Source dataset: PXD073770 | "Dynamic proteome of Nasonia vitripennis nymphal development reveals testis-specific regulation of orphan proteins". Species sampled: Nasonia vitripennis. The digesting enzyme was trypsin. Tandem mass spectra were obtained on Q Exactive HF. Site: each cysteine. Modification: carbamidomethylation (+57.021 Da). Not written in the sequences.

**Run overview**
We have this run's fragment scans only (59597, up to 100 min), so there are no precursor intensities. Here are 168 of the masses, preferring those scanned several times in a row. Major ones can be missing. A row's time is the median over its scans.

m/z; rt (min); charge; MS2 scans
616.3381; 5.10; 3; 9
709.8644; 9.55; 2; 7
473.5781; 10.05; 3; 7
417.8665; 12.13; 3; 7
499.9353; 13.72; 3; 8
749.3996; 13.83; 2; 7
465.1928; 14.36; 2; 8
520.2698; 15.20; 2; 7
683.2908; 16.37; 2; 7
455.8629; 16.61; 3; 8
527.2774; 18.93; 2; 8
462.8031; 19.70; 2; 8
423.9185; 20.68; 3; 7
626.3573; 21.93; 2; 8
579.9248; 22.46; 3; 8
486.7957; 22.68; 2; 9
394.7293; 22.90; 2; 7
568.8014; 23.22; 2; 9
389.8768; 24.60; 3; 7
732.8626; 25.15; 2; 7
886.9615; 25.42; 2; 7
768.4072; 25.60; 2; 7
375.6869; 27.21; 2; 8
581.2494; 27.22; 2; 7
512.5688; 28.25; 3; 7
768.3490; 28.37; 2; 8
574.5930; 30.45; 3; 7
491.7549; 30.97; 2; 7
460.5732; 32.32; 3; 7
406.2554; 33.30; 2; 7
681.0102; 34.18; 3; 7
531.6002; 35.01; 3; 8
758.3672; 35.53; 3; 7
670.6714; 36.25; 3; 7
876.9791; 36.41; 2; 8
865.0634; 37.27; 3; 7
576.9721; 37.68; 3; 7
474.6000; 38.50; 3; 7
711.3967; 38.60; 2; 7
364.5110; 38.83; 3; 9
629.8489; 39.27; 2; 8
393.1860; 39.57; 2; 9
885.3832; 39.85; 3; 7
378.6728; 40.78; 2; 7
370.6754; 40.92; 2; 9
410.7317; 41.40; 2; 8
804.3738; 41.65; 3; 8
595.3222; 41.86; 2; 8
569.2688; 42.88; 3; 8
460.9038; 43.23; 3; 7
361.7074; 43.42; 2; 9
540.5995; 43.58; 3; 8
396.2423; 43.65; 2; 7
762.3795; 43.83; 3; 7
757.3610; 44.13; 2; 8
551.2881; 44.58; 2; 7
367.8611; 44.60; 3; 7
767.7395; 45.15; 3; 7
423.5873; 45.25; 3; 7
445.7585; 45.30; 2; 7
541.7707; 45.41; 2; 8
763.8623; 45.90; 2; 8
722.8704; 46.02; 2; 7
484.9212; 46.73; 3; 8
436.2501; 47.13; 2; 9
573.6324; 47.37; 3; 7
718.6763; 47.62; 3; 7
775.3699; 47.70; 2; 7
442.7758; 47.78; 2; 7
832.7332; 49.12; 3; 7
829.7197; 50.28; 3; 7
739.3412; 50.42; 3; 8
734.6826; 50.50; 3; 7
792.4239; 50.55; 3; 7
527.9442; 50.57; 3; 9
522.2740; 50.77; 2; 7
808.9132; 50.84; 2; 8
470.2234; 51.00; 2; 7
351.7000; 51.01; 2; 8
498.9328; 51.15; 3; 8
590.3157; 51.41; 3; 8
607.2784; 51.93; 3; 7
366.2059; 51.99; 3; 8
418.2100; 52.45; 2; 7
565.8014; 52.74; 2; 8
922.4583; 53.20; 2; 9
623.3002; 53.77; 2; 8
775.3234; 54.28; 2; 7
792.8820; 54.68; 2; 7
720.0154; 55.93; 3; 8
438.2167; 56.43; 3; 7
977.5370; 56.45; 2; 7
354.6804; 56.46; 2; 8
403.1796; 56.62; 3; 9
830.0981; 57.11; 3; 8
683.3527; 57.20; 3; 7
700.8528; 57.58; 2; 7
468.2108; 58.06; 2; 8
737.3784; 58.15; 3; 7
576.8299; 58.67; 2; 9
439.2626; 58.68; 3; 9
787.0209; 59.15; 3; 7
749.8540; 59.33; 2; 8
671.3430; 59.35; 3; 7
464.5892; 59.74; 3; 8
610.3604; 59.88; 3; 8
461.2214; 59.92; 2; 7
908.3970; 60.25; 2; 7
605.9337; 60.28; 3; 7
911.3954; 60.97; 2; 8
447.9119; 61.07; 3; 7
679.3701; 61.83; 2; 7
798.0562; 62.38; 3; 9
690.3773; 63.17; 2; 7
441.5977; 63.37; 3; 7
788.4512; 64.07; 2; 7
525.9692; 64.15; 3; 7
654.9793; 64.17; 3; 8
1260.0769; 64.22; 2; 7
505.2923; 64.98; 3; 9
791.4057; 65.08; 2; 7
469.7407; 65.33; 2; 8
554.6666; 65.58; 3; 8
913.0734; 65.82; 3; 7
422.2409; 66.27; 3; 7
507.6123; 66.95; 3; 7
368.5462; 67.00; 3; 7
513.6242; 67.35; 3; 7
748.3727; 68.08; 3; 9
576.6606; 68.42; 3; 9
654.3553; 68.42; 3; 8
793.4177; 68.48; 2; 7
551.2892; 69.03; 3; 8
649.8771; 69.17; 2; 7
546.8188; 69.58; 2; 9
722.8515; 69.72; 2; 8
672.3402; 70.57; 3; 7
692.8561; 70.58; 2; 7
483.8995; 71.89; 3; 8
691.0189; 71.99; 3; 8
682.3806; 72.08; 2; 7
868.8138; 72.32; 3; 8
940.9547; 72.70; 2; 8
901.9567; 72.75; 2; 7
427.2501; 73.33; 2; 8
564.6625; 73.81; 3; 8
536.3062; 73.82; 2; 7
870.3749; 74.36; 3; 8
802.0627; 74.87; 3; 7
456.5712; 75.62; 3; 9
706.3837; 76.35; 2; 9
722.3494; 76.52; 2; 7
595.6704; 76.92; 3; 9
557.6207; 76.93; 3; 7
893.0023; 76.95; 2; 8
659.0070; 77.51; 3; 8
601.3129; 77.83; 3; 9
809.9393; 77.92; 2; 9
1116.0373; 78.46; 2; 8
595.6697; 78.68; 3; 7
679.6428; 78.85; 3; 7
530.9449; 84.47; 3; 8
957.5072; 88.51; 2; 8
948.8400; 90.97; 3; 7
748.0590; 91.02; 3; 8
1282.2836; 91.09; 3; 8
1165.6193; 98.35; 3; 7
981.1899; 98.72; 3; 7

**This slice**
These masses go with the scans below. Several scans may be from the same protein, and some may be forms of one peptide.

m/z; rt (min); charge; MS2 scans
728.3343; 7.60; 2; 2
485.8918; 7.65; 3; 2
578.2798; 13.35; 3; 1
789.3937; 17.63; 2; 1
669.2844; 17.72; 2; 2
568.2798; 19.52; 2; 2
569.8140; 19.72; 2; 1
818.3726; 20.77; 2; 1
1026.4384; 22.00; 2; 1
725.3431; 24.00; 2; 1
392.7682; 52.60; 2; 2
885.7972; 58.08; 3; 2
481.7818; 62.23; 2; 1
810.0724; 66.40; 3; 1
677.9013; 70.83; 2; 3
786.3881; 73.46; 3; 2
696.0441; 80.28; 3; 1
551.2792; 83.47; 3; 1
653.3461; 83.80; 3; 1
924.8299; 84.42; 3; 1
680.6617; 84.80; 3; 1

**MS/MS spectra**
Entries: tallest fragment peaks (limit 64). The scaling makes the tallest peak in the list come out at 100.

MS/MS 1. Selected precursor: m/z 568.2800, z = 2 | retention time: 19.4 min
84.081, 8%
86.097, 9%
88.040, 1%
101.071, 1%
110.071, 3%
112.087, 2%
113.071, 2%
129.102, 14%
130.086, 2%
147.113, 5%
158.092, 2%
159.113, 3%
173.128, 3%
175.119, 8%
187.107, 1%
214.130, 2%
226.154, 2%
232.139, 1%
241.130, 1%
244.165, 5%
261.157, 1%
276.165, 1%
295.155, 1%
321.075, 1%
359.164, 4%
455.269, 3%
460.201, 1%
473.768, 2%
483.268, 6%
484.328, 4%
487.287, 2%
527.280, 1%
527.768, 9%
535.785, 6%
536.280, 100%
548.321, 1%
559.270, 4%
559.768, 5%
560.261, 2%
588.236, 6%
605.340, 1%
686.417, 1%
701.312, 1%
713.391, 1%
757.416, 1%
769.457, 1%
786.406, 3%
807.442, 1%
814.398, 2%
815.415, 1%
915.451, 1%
ID: RSDNDLIM(ox)R
ID confidence: 99%
Alternatives: none in contention
Protein: Uncharacterized protein (A0A7M7T8T3)
Fragment assignments: 86.097 L/I immonium, 88.040 D immonium, 112.087 R-NH3 immonium, 158.092 y1-NH3, 175.119 y1, 359.164 b3, 536.280 precursor-CH4SO^2+, 548.321 y4, 559.270 precursor-H2O^2+, 559.768 precursor-NH3^2+, 588.236 b5, 701.312 b6, 713.391 y6-CH4SO, 786.406 a7, 814.398 b7, 915.451 y8-CH4SO

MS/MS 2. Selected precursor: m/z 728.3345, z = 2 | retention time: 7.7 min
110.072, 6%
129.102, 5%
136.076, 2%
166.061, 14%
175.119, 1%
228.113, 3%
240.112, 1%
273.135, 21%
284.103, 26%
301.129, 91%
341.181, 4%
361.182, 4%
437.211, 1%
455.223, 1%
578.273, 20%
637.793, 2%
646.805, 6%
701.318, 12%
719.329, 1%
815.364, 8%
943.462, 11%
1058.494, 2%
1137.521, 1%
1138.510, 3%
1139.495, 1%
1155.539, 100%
ID: YHPDKNPNEGER
ID confidence: 99%
Alternatives: none in contention
Protein: Uncharacterized protein (A0A7M7T8T3)
Fragment assignments: 110.072 H immonium, 136.076 Y immonium, 175.119 y1, 273.135 a2, 301.129 b2, 341.181 internal-PDK, 361.182 y3, 455.223 internal-PDKN, 578.273 y10^2+, 637.793 y11-H2O^2+, 646.805 y11^2+, 701.318 y6, 719.329 precursor-H2O^2+, 815.364 y7, 943.462 y8, 1058.494 y9, 1137.521 y10-H2O, 1138.510 y10-NH3, 1155.539 y10

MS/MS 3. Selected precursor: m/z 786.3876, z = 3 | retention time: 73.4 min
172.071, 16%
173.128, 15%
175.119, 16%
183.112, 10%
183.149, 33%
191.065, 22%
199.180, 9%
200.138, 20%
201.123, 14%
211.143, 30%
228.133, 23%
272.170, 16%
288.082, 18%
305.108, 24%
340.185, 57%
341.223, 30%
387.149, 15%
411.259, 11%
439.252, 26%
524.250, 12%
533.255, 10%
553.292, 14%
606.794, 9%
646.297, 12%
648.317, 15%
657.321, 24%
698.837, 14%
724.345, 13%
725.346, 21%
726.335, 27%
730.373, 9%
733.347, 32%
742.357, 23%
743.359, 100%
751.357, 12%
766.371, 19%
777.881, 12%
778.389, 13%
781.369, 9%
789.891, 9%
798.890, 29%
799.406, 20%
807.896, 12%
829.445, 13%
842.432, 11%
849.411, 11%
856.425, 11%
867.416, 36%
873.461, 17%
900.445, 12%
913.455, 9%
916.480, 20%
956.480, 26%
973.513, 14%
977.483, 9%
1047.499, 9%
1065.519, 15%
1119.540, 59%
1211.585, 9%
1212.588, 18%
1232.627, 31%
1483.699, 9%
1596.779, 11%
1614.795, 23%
ID: KHEELETPTFTTSIPIEVNGD
ID confidence: 99%
Alternatives: none in contention
Protein: CLIC N-terminal domain-containing protein (100116483, A0A7M7G2X0)
Fragment assignments: 172.071 internal-NG, 173.128 internal-SI-CO, 183.112 internal-SI-H2O, 183.149 internal-IP-CO, 191.065 y2, 201.123 internal-SI, 211.143 internal-IP, 288.082 y3-NH3, 305.108 y3, 340.185 internal-PIE, 387.149 y4-NH3, 411.259 internal-SIPI, 439.252 internal-PIEV, 524.250 b4, 533.255 b9^2+, 553.292 internal-PIEVN, 606.794 b10^2+, 646.297 y6, 648.317 b11-H2O^2+, 657.321 b11^2+, 698.837 b12-H2O^2+, 725.346 y7-H2O, 726.335 y7-NH3, 742.357 b13-H2O^2+, 743.359 y7, 751.357 b13^2+, 766.371 b6, 798.890 b14-H2O^2+, 807.896 b14^2+, 849.411 b7-H2O, 856.425 y8, 867.416 b7, 977.483 b17^2+, 1047.499 b9-H2O, 1065.519 b9, 1212.588 b10, 1483.699 b13-H2O, 1596.779 b14-H2O, 1614.795 b14

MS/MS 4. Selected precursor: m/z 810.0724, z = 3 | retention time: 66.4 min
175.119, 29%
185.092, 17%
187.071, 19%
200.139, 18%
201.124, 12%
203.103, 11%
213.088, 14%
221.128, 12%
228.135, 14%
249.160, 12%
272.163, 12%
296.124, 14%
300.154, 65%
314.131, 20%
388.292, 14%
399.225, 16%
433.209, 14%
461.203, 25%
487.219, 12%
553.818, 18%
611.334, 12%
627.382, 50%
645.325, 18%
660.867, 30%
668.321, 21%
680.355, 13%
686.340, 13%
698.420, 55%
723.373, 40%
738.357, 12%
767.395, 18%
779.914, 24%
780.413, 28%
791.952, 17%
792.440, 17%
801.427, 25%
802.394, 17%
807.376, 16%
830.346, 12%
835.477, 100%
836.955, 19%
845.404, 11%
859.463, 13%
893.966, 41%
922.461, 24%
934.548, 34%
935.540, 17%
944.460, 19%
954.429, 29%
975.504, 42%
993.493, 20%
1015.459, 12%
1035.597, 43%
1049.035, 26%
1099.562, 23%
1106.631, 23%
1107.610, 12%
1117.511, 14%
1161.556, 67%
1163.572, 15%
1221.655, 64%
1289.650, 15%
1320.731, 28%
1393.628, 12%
ID: ETTFYDLLGVKPGCSQEDLKK
ID confidence: 90%
Alternatives: none in contention
Protein: Uncharacterized protein (A0A7M7T8T3)
Fragment assignments: 203.103 a2, 213.088 b2-H2O, 314.131 b3-H2O, 388.292 y3, 399.225 internal-DLLG, 461.203 b4-H2O, 645.325 y11^2+, 723.373 y13^2+, 779.914 y14^2+, 780.413 y14^2+ 13C, 893.966 y16^2+, 975.504 y17^2+, 1049.035 y18^2+, 1099.562 y19^2+, 1161.556 y10, 1289.650 y11

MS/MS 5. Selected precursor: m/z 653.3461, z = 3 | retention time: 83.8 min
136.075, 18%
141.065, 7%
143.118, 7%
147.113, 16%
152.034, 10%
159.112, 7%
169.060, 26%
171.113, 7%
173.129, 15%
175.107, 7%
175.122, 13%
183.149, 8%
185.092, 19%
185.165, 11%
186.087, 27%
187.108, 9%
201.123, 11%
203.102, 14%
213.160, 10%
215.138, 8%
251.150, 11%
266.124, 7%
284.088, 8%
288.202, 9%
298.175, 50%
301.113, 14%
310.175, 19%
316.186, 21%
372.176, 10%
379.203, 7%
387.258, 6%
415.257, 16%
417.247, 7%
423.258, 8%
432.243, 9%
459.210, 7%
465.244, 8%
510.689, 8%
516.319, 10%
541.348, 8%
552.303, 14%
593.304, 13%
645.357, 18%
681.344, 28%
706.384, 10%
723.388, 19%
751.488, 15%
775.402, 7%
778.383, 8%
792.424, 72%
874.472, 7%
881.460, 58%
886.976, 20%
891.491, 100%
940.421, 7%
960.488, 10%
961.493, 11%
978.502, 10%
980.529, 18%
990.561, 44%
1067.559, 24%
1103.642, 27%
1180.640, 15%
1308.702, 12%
ID: GQDVIHQLSVSLEELYK
ID confidence: 99%
Alternatives: none in contention
Protein: Uncharacterized protein (A0A7M7T8T3)
Fragment assignments: 136.075 Y immonium, 147.113 y1, 169.060 b2-NH3, 186.087 b2, 284.088 b3-NH3, 301.113 b3, 310.175 y2, 372.176 internal-LEE, 423.258 y3, 459.210 internal-SLEE, 465.244 internal-DVIH, 552.303 y4, 681.344 y5, 723.388 y12^2+, 778.383 b7, 881.460 y7, 886.976 y15^2+, 960.488 b9-H2O, 961.493 b9-H2O 13C, 978.502 b9, 980.529 y8, 1067.559 y9, 1180.640 y10, 1308.702 y11
Likely interfering peptide: TTLVVFEVLER (2+), giving 203.102 b2, 316.186 b3, 415.257 b4, 417.247 y3, 645.357 y5, 792.424 y6, 891.491 y7, 990.561 y8, 1103.642 y9

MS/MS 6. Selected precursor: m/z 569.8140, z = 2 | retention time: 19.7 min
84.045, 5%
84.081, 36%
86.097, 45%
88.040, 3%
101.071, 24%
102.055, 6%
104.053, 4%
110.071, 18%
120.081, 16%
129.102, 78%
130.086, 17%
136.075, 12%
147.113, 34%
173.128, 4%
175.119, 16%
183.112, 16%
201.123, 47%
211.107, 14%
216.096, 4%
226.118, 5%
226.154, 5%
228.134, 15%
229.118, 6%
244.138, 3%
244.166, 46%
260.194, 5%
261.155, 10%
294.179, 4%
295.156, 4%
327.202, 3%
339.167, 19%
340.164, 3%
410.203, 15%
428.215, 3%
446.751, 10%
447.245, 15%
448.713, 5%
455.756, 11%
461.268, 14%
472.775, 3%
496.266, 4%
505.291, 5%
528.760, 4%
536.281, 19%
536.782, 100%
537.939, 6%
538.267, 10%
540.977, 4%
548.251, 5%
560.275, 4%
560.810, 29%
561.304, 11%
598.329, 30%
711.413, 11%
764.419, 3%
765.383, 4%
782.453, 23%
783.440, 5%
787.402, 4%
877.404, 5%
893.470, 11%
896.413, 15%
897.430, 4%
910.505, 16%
ID: EVQAIHSINK
ID confidence: 99%
Alternatives: none in contention
Protein: Nuclear export mediator factor NEMF homolog (A0A7M7G5S2)
Fragment assignments: 84.045 E-H2O immonium, 84.081 K-NH3 immonium, 86.097 L/I immonium, 101.071 Q immonium, 102.055 a1, 110.071 H immonium, 129.102 y1-H2O, 130.086 y1-NH3, 147.113 y1, 201.123 a2, 211.107 b2-H2O, 228.134 internal-VQ, 229.118 b2, 261.155 y2, 339.167 b3-H2O, 410.203 b4-H2O, 428.215 b4, 446.751 y8-H2O^2+, 447.245 y8-NH3^2+, 455.756 y8^2+, 461.268 y4, 505.291 y9^2+, 560.810 precursor-H2O^2+, 561.304 precursor-NH3^2+, 598.329 y5, 711.413 y6, 765.383 b7, 782.453 y7, 893.470 y8-NH3, 910.505 y8

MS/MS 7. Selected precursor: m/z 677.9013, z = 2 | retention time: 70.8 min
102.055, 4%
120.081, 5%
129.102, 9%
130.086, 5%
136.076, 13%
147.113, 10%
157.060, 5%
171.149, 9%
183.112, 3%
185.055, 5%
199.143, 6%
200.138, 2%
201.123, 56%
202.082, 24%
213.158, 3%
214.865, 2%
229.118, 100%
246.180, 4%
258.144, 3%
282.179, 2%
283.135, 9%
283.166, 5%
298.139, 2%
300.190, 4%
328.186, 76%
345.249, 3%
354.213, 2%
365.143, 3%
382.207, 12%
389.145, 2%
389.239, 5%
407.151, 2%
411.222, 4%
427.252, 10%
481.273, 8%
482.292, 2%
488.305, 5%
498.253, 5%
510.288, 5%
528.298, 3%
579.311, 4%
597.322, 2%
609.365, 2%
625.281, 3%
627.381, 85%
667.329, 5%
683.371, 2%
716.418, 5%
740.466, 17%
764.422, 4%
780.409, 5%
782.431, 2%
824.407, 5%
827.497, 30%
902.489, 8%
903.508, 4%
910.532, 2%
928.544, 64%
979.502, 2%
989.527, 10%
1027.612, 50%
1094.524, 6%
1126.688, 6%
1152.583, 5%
ID: DLVVTSLPGQVVK
ID confidence: 99%
Alternatives: none in contention
Protein: Uncharacterized protein (A0A7M7T8T3)
Fragment assignments: 129.102 y1-H2O, 130.086 y1-NH3, 147.113 y1, 171.149 internal-VV-CO, 199.143 internal-VV, 201.123 a2, 213.158 internal-LV, 229.118 b2, 246.180 y2, 300.190 a3, 328.186 b3, 345.249 y3, 382.207 internal-PGQV, 427.252 b4, 481.273 internal-PGQVV, 510.288 b5-H2O, 528.298 b5, 597.322 b6-H2O, 627.381 y6, 740.466 y7, 827.497 y8, 910.532 y9-H2O, 928.544 y9, 1027.612 y10, 1126.688 y11

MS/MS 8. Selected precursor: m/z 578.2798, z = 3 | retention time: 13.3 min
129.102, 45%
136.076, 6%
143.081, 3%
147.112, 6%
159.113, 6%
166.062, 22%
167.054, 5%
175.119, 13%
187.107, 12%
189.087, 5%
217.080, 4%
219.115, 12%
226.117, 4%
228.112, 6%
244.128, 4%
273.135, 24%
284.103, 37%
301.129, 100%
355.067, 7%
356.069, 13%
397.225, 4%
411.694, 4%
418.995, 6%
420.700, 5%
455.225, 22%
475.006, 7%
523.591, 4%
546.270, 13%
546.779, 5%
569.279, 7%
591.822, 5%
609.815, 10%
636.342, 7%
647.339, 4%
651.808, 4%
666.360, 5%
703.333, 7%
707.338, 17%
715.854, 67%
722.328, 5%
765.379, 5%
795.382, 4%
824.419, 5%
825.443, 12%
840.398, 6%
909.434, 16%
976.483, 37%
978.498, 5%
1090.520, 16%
ID: YHPDKNPNEGERFK isolated at M+2
ID confidence: 99%
Alternatives: none in contention
Protein: Uncharacterized protein (A0A7M7T8T3)
Fragment assignments: 129.102 y1-H2O, 136.076 Y immonium, 147.112 y1, 244.128 internal-DK, 273.135 a2, 301.129 b2, 455.225 internal-PDKN, 609.815 y10^2+, 636.342 y5, 707.338 y12-NH3^2+, 715.854 y12^2+, 765.379 y6, 976.483 y8, 1090.520 y9

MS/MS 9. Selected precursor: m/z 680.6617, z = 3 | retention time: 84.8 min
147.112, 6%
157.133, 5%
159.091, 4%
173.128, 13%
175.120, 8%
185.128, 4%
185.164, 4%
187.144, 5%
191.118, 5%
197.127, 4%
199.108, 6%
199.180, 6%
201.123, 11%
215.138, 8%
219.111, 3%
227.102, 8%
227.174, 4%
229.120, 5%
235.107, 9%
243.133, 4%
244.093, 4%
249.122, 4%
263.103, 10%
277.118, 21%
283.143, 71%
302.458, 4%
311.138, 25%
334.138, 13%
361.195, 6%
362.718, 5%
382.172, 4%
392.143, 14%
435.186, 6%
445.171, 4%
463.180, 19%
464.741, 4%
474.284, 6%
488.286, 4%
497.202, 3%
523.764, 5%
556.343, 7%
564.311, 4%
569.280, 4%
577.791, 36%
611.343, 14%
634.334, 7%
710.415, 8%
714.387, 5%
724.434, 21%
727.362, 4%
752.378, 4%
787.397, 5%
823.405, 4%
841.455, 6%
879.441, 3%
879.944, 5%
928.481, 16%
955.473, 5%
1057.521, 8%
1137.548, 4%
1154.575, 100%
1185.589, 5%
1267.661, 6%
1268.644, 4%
ID: YFADFEIPESMVHLWR
ID confidence: 99%
Alternatives: none in contention
Protein: CLIC N-terminal domain-containing protein (100116483, A0A7M7G2X0)
Fragment assignments: 159.091 W immonium, 175.120 y1, 191.118 internal-FA-CO, 199.108 internal-PE-CO, 215.138 internal-EI-CO, 219.111 internal-FA, 227.102 internal-PE, 235.107 internal-DF-CO, 243.133 internal-EI, 249.122 internal-FE-CO, 263.103 internal-DF, 277.118 internal-FE, 283.143 a2, 311.138 b2, 334.138 internal-FAD, 361.195 y2, 382.172 b3, 392.143 internal-DFE, 463.180 internal-ADFE, 464.741 y7^2+, 474.284 y3, 497.202 b4, 569.280 y9-NH3^2+, 577.791 y9^2+, 611.343 y4, 634.334 y10^2+, 710.415 y5, 841.455 y6, 928.481 y7, 1057.521 y8, 1137.548 y9-NH3, 1154.575 y9, 1267.661 y10

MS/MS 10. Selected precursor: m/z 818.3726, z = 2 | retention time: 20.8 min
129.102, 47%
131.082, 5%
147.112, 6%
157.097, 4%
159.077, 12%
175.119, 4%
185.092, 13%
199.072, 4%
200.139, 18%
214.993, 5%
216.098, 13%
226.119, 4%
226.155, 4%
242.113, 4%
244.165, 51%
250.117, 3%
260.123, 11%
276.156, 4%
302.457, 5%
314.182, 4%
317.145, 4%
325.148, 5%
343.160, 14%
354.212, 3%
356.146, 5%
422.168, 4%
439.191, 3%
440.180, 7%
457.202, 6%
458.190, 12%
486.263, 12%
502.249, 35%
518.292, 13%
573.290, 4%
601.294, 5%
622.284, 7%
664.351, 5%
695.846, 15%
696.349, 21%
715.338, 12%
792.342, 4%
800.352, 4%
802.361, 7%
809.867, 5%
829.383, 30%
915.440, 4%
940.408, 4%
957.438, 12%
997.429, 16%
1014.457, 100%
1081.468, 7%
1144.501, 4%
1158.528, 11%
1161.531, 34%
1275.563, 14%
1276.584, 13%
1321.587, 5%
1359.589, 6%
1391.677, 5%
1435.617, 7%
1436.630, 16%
ID: SATTNFGQNNDNQPK
ID confidence: 99%
Alternatives: none in contention
Protein: Protein FAM98A (100124114, A0A7M7TE83)
Fragment assignments: 129.102 y1-H2O, 131.082 a2, 147.112 y1, 159.077 b2, 216.098 internal-TN, 226.119 internal-QP, 226.155 y2-H2O, 242.113 b3-H2O, 244.165 y2, 260.123 b3, 317.145 internal-TTN, 343.160 b4-H2O, 354.212 y3-H2O, 457.202 b5-H2O, 458.190 b5-NH3, 486.263 y4, 601.294 y5, 622.284 b6, 715.338 y6, 809.867 precursor-NH3^2+, 829.383 y7, 940.408 y8-NH3, 957.438 y8, 997.429 y9-NH3, 1014.457 y9, 1144.501 y10-NH3, 1161.531 y10, 1275.563 y11, 1359.589 y12-NH3

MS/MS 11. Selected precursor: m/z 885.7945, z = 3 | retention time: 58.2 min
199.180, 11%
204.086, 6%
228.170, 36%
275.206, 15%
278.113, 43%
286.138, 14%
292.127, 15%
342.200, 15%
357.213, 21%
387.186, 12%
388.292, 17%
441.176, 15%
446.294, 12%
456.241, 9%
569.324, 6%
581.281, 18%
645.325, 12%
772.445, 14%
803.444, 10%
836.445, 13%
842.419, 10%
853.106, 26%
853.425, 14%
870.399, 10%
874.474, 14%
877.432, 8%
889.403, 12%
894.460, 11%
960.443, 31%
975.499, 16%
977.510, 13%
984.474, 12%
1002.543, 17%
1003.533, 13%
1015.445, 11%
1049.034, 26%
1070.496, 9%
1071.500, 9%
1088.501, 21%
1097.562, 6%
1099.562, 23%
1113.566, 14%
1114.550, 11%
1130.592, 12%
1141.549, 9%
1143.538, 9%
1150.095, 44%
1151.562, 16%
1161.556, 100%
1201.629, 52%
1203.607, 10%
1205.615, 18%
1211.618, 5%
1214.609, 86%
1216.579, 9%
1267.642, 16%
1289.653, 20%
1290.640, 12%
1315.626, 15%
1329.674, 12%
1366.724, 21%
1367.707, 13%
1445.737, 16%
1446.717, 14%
Compared with scan 4, this peptide measures about 227.17 Da heavier. The peaks in common include scan 4's y3, y10, y11, y11^2+, y17^2+, y18^2+ and y19^2+.
ID: VKETTFYDLLGVKPGCSQEDLKK
ID confidence: 99%
Alternatives: none in contention
Protein: Uncharacterized protein (A0A7M7T8T3)
Fragment assignments: 228.170 b2, 275.206 y2, 357.213 b3, 388.292 y3, 581.281 y10^2+, 645.325 y11^2+, 836.445 y15^2+, 975.499 y17^2+, 984.474 b8, 1049.034 y18^2+, 1097.562 b9, 1099.562 y19^2+, 1143.538 y10-H2O, 1150.095 y20^2+, 1161.556 y10, 1205.615 y21-H2O^2+, 1214.609 y21^2+, 1267.642 b11, 1289.653 y11, 1366.724 b12, 1445.737 y13
Likely interfering peptide: LIDLNLQAEQNQSQR (2+), giving 342.200 b3, 960.443 y8, 1088.501 y9, 1315.626 y11

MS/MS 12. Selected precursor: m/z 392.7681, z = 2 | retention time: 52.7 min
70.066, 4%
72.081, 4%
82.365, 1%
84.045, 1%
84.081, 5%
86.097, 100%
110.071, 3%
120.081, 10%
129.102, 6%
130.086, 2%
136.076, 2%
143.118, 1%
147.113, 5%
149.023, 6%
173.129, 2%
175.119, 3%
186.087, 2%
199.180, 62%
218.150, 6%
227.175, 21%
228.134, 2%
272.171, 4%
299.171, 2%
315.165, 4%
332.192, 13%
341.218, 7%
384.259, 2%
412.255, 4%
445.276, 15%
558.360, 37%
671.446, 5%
ID: LLLLNAK
ID confidence: 99%
Alternatives: none in contention
Protein: CLIC N-terminal domain-containing protein (100116483, A0A7M7G2X0)
Fragment assignments: 84.081 K-NH3 immonium, 86.097 L/I immonium, 129.102 y1-H2O, 130.086 y1-NH3, 147.113 y1, 186.087 internal-NA, 199.180 a2, 218.150 y2, 227.175 b2, 228.134 internal-LN, 299.171 internal-LNA, 315.165 y3-NH3, 332.192 y3, 341.218 internal-LLN, 384.259 precursor-NH3^2+, 412.255 internal-LLNA, 445.276 y4, 558.360 y5, 671.446 y6

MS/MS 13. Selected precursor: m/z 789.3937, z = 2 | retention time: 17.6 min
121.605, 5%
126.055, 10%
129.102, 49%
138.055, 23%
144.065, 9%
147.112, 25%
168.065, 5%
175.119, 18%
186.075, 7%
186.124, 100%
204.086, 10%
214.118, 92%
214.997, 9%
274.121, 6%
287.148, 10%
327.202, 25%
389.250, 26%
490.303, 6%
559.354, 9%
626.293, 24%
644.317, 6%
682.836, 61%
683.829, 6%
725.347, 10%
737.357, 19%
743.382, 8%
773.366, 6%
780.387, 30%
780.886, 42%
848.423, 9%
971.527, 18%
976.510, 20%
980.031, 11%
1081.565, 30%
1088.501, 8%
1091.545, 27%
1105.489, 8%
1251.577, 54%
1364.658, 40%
ID: NVICDKCEGIGGKK
ID confidence: 99%
Alternatives: none in contention
Protein: Uncharacterized protein (A0A7M7T8T3)
Fragment assignments: 129.102 y1-H2O, 147.112 y1, 186.124 a2, 214.118 b2, 274.121 internal-IC, 327.202 b3, 389.250 y4, 559.354 y6, 626.293 y11^2+, 682.836 y12^2+, 780.387 precursor-H2O^2+, 780.886 precursor-NH3^2+, 848.423 y8, 976.510 y9, 1091.545 y10, 1251.577 y11, 1364.658 y12

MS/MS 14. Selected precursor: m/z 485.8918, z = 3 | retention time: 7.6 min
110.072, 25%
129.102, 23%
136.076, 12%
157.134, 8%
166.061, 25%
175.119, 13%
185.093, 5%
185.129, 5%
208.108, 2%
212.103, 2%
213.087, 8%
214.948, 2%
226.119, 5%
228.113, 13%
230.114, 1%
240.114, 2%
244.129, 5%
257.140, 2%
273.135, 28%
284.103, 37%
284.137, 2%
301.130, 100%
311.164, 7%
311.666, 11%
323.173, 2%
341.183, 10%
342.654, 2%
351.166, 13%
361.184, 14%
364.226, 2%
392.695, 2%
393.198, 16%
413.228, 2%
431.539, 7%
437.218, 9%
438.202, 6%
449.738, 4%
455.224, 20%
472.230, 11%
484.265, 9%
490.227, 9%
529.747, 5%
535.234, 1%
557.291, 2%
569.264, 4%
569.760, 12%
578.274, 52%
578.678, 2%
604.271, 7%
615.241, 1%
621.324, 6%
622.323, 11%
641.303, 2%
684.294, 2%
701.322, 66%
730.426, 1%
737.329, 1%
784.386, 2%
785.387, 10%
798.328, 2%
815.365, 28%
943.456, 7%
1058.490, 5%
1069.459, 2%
Same neutral mass as scan 2, in a different charge state and at about the same time. The peaks in common include that scan's b2, y1, y3, y6, y7, y8, y9 and y10^2+.
ID: YHPDKNPNEGER
ID confidence: 99%
Alternatives: none in contention
Protein: Uncharacterized protein (A0A7M7T8T3)
Fragment assignments: 110.072 H immonium, 136.076 Y immonium, 175.119 y1, 185.093 internal-PD-CO, 212.103 internal-NP, 213.087 internal-PD, 244.129 internal-DK, 273.135 a2, 301.130 b2, 341.183 internal-PDK, 342.654 y6-NH3^2+, 351.166 y6^2+, 361.184 y3, 431.539 y11^3+, 455.224 internal-PDKN, 472.230 y8^2+, 490.227 y4, 529.747 y9^2+, 569.264 y10-H2O^2+, 569.760 y10-NH3^2+, 578.274 y10^2+, 604.271 y5, 641.303 b5, 684.294 y6-NH3, 701.322 y6, 737.329 b6-H2O, 798.328 y7-NH3, 815.365 y7, 943.456 y8, 1058.490 y9
Likely interfering peptide: AIYHATHR (2+), giving 185.129 b2, 413.228 y3, 484.265 y4, 621.324 y5, 784.386 y6

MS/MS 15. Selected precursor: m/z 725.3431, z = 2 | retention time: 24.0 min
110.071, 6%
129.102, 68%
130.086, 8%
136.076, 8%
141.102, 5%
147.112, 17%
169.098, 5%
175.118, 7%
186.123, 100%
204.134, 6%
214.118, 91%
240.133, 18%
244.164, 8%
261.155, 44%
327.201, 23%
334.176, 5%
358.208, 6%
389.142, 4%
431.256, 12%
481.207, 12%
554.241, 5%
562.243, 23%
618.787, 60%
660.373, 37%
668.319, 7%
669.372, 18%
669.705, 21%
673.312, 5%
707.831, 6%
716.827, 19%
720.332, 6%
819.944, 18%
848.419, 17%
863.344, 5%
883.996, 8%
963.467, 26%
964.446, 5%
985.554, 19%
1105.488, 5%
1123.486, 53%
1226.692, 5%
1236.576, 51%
Against scan 13, this peptide measures about 128.10 Da lighter. Recurring here: that scan's b2, b3 and y1. Moved by the same mass: scan 13's y4 to 261.155 (y3 here), y6 to 431.256 (y5 here), y8 to 720.332 (y7 here), y9 to 848.419 (y8 here), y11 to 1123.486 (y10 here).
ID: NVICDKCEGIGGK
ID confidence: 99%
Alternatives: none in contention
Protein: Uncharacterized protein (A0A7M7T8T3)
Fragment assignments: 129.102 y1-H2O, 130.086 y1-NH3, 147.112 y1, 186.123 a2, 204.134 y2, 214.118 b2, 261.155 y3, 327.201 b3, 431.256 y5, 562.243 y10^2+, 618.787 y11^2+, 668.319 y12^2+, 716.827 precursor-NH3^2+, 720.332 y7, 848.419 y8, 963.467 y9, 1105.488 y10-H2O, 1123.486 y10, 1236.576 y11

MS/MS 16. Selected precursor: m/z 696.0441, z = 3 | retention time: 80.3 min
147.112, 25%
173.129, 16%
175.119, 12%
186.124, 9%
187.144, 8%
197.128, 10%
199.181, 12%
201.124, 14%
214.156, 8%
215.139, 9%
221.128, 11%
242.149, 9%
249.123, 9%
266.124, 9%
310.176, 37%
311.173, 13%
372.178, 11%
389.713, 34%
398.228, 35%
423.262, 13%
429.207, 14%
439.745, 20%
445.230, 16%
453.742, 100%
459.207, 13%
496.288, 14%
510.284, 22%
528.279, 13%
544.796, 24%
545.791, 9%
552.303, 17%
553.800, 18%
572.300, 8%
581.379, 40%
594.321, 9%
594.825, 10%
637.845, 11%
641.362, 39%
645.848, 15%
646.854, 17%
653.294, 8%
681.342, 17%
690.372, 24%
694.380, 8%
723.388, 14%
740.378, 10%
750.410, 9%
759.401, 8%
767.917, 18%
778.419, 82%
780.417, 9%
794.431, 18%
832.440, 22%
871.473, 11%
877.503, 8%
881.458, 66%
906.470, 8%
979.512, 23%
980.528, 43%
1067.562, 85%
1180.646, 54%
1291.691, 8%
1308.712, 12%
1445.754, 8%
Relative to scan 5, this peptide measures about 128.09 Da heavier. Recurring here: scan 5's y4, y5, y7, y8, y9, y10, y11 and y12^2+. Moved by the same mass: scan 5's b3 to 429.207 (b4 here), b7 to 906.470 (b8 here).
ID: KGQDVIHQLSVSLEELYK
ID confidence: 99%
Alternatives: none in contention
Protein: Uncharacterized protein (A0A7M7T8T3)
Fragment assignments: 147.112 y1, 173.129 internal-LS-CO, 186.124 b2, 201.124 internal-LS, 214.156 internal-QL-CO, 242.149 internal-QL, 266.124 internal-HQ, 310.176 y2, 372.178 internal-LEE, 389.713 b7^2+, 423.262 y3, 429.207 b4, 445.230 b8-NH3^2+, 453.742 b8^2+, 459.207 internal-SLEE, 510.284 b9^2+, 528.279 b5, 544.796 b10-H2O^2+, 552.303 y4, 553.800 b10^2+, 594.321 b11-H2O^2+, 594.825 b11-NH3^2+, 637.845 b12-H2O^2+, 641.362 b6, 645.848 y11-H2O^2+, 646.854 b12^2+, 681.342 y5, 690.372 precursor-NH3^3+, 694.380 b13-H2O^2+, 723.388 y12^2+, 759.401 b14-NH3^2+, 767.917 b14^2+, 778.419 b7, 794.431 y6, 832.440 b15^2+, 881.458 y7, 906.470 b8, 979.512 y17^2+, 980.528 y8, 1067.562 y9, 1180.646 y10, 1291.691 y11-NH3, 1308.712 y11, 1445.754 y12

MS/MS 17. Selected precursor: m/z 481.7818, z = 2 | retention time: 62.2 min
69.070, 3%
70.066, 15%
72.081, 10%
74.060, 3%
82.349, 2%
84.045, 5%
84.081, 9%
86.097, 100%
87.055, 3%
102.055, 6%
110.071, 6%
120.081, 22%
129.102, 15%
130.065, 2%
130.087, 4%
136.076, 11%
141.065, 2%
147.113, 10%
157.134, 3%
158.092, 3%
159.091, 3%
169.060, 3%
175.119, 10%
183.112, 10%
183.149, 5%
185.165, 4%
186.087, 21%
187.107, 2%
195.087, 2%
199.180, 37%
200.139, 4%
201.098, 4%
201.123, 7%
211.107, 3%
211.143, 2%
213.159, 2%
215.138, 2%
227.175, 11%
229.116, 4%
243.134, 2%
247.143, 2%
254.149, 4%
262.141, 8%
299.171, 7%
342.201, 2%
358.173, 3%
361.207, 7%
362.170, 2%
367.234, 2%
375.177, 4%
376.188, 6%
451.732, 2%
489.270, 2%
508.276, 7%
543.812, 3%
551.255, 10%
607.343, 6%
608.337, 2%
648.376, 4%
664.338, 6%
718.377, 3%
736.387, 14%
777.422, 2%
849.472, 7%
ID: ILEVFVDK
ID confidence: 99%
Alternatives: none in contention
Protein: Uncharacterized protein (A0A7M7T8T3)
Fragment assignments: 72.081 V immonium, 84.045 E-H2O immonium, 84.081 K-NH3 immonium, 86.097 L/I immonium, 102.055 E immonium, 120.081 F immonium, 129.102 y1-H2O, 130.087 y1-NH3, 147.113 y1, 199.180 a2, 201.123 internal-EV-CO, 211.107 internal-EV-H2O, 215.138 internal-LE-CO, 227.175 b2, 229.116 internal-EV, 243.134 internal-LE, 247.143 internal-VF, 262.141 y2, 342.201 internal-LEV, 358.173 internal-EVF-H2O, 361.207 y3, 362.170 internal-FVD, 376.188 internal-EVF, 489.270 internal-LEVF, 508.276 y4, 607.343 y5, 718.377 y6-H2O, 736.387 y6, 849.472 y7

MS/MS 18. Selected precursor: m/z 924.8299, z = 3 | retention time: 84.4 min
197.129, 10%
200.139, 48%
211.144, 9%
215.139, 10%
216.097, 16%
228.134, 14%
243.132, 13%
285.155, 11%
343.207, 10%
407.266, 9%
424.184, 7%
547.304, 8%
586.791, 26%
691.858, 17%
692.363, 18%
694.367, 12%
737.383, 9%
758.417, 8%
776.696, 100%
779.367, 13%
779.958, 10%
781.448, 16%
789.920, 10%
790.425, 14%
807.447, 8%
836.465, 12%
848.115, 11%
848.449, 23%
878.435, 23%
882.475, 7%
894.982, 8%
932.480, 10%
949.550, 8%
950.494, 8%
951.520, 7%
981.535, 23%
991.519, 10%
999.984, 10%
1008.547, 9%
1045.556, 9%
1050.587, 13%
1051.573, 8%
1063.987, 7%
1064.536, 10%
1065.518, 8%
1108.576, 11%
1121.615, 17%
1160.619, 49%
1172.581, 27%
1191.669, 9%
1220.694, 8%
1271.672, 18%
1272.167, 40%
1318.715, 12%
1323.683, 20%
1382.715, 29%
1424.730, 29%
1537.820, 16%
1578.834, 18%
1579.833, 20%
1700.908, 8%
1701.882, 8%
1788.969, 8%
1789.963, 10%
ID: NIPGGHNLFVQDKEVATLVENLFSK isolated at M+3
ID confidence: 90%
Alternatives: none in contention
Protein: CLIC N-terminal domain-containing protein (100116483, A0A7M7G2X0)
Fragment assignments: 200.139 a2, 228.134 b2, 737.383 y6, 836.465 y7, 848.115 y23^3+, 848.449 y23^3+ 13C, 932.480 b9-H2O, 949.550 y8, 950.494 b9, 1008.547 b19-NH3^2+, 1050.587 y9, 1121.615 y10, 1220.694 y11, 1271.672 y23^2+, 1272.167 y23^2+ 13C, 1701.882 b16-H2O

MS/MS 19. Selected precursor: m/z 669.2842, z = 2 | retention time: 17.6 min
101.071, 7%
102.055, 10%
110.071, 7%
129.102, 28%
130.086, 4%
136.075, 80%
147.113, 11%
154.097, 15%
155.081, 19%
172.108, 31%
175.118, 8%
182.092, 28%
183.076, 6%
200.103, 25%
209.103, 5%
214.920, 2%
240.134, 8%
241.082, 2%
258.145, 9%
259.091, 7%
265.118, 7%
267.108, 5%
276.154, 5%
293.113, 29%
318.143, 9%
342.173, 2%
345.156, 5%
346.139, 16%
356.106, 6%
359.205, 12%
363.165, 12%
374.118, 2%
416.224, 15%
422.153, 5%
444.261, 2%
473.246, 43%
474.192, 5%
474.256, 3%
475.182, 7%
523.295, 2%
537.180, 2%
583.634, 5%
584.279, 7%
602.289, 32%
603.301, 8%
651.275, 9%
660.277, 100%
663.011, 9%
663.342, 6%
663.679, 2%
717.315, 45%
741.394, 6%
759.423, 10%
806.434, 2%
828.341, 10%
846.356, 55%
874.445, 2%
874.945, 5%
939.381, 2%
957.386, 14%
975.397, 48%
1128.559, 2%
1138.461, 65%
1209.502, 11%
ID: QAYEEDEGGPSR
ID confidence: 99%
Alternatives: none in contention
Protein: Uncharacterized protein (A0A7M7T8T3)
Fragment assignments: 101.071 a1, 102.055 E immonium, 136.075 Y immonium, 155.081 internal-GP, 172.108 a2, 175.118 y1, 182.092 b2-H2O, 183.076 b2-NH3, 200.103 b2, 241.082 internal-EE-H2O, 259.091 internal-EE, 265.118 internal-YE-CO, 293.113 internal-YE, 342.173 y3-NH3, 345.156 b3-H2O, 346.139 b3-NH3, 356.106 internal-EED-H2O, 359.205 y3, 363.165 b3, 374.118 internal-EED, 416.224 y4, 422.153 internal-YEE, 473.246 y5, 474.192 b4-H2O, 475.182 b4-NH3, 537.180 internal-YEED, 584.279 y6-H2O, 602.289 y6, 660.277 precursor-H2O^2+, 717.315 y7, 828.341 y8-H2O, 846.356 y8, 957.386 y9-H2O, 975.397 y9, 1138.461 y10, 1209.502 y11

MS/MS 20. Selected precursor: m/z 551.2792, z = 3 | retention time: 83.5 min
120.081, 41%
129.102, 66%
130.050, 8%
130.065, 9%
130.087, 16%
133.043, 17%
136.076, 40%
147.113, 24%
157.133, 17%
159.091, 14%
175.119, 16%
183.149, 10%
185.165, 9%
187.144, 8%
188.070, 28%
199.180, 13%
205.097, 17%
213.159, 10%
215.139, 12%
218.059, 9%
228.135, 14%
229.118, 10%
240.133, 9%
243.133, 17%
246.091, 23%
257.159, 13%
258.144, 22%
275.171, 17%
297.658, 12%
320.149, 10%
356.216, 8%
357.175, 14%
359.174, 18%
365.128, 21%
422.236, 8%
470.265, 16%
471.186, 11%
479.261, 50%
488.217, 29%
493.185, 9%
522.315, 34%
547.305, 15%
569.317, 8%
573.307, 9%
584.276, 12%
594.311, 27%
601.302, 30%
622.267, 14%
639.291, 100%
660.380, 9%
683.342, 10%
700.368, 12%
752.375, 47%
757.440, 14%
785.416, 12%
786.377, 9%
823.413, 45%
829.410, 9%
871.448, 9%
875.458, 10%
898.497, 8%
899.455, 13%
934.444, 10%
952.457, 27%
ID: MNLELVEALCGFQK
ID confidence: 99%
Alternatives: none in contention
Protein: Uncharacterized protein (A0A7M7T8T3)
Fragment assignments: 120.081 F immonium, 129.102 y1-H2O, 130.087 y1-NH3, 133.043 C(cam) immonium, 147.113 y1, 185.165 internal-LV-CO, 205.097 internal-GF, 213.159 internal-LV, 215.139 internal-LE-CO, 218.059 internal-CG, 228.135 internal-NL, 229.118 internal-VE, 240.133 y4^2+, 243.133 internal-LE, 246.091 b2, 257.159 y2-H2O, 258.144 y2-NH3, 275.171 y2, 320.149 y5^2+, 356.216 internal-LEL, 357.175 internal-NLE, 359.174 b3, 365.128 internal-CGF, 422.236 y3, 471.186 b4-NH3, 479.261 y4, 488.217 b4, 493.185 internal-CGFQ, 573.307 a5, 584.276 b5-NH3, 601.302 b5, 622.267 y5-NH3, 639.291 y5, 683.342 b6-NH3, 700.368 b6, 752.375 y6, 823.413 y7, 829.410 b7, 934.444 y8-H2O, 952.457 y8

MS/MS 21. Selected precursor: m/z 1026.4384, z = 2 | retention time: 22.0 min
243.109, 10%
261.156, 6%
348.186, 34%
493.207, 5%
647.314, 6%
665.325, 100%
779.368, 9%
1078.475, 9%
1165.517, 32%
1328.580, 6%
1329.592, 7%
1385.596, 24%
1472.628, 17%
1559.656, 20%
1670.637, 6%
ID: YSNQSSGYSGNQNPGYSNK
ID confidence: 99%
Alternatives: none in contention
Protein: Protein FAM98A (100124114, A0A7M7TE83)
Fragment assignments: 243.109 internal-NQ, 261.156 y2, 348.186 y3, 493.207 b4, 647.314 y6-H2O, 665.325 y6, 779.368 y7, 1078.475 y10, 1165.517 y11, 1328.580 y12, 1329.592 y12 13C, 1385.596 y13, 1472.628 y14, 1559.656 y15

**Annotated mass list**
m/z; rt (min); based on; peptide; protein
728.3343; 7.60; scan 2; YHPDKNPNEGER; Uncharacterized protein (A0A7M7T8T3)
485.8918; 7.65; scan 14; YHPDKNPNEGER; Uncharacterized protein (A0A7M7T8T3)
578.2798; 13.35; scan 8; YHPDKNPNEGERFK isolated at M+2; Uncharacterized protein (A0A7M7T8T3)
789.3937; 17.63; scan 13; NVICDKCEGIGGKK; Uncharacterized protein (A0A7M7T8T3)
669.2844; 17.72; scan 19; QAYEEDEGGPSR; Uncharacterized protein (A0A7M7T8T3)
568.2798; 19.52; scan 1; RSDNDLIM(ox)R; Uncharacterized protein (A0A7M7T8T3)
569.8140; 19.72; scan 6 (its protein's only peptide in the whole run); EVQAIHSINK; Nuclear export mediator factor NEMF homolog (A0A7M7G5S2) (rests on one peptide)
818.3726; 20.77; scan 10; SATTNFGQNNDNQPK; Protein FAM98A (A0A7M7TE83)
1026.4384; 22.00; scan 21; YSNQSSGYSGNQNPGYSNK; Protein FAM98A (A0A7M7TE83)
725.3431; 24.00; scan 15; NVICDKCEGIGGK; Uncharacterized protein (A0A7M7T8T3)
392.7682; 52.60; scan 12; LLLLNAK; CLIC N-terminal domain-containing protein (A0A7M7G2X0)
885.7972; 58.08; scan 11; VKETTFYDLLGVKPGCSQEDLKK; Uncharacterized protein (A0A7M7T8T3)
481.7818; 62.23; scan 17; ILEVFVDK; Uncharacterized protein (A0A7M7T8T3)
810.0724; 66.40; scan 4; ETTFYDLLGVKPGCSQEDLKK; Uncharacterized protein (A0A7M7T8T3)
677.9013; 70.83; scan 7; DLVVTSLPGQVVK; Uncharacterized protein (A0A7M7T8T3)
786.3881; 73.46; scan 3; KHEELETPTFTTSIPIEVNGD; CLIC N-terminal domain-containing protein (A0A7M7G2X0)
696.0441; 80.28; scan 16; KGQDVIHQLSVSLEELYK; Uncharacterized protein (A0A7M7T8T3)
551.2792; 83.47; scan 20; MNLELVEALCGFQK; Uncharacterized protein (A0A7M7T8T3)
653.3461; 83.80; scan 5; GQDVIHQLSVSLEELYK; Uncharacterized protein (A0A7M7T8T3)
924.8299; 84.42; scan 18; NIPGGHNLFVQDKEVATLVENLFSK isolated at M+3; CLIC N-terminal domain-containing protein (A0A7M7G2X0)
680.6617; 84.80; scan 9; YFADFEIPESMVHLWR; CLIC N-terminal domain-containing protein (A0A7M7G2X0)

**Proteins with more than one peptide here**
- Scans 1, 2, 4, 5, 7, 8, 11, 13, 14, 15, 16, 17, 19 and 20: 13 peptides of Uncharacterized protein (A0A7M7T8T3). These scans cover residues 2-24, 33-46, 105-122, 133-146, 209-216, 255-277, 286-298 and 379-390 of its 396 residues.
- Scans 3, 9, 12 and 18: 4 peptides of CLIC N-terminal domain-containing protein (100116483, A0A7M7G2X0). These scans cover residues 108-132, 135-141, 196-211 and 246-266 of its 266 residues.
- Scans 10 and 21: 2 peptides of Protein FAM98A (100124114, A0A7M7TE83). These scans cover residues 365-379 and 397-415 of its 531 residues.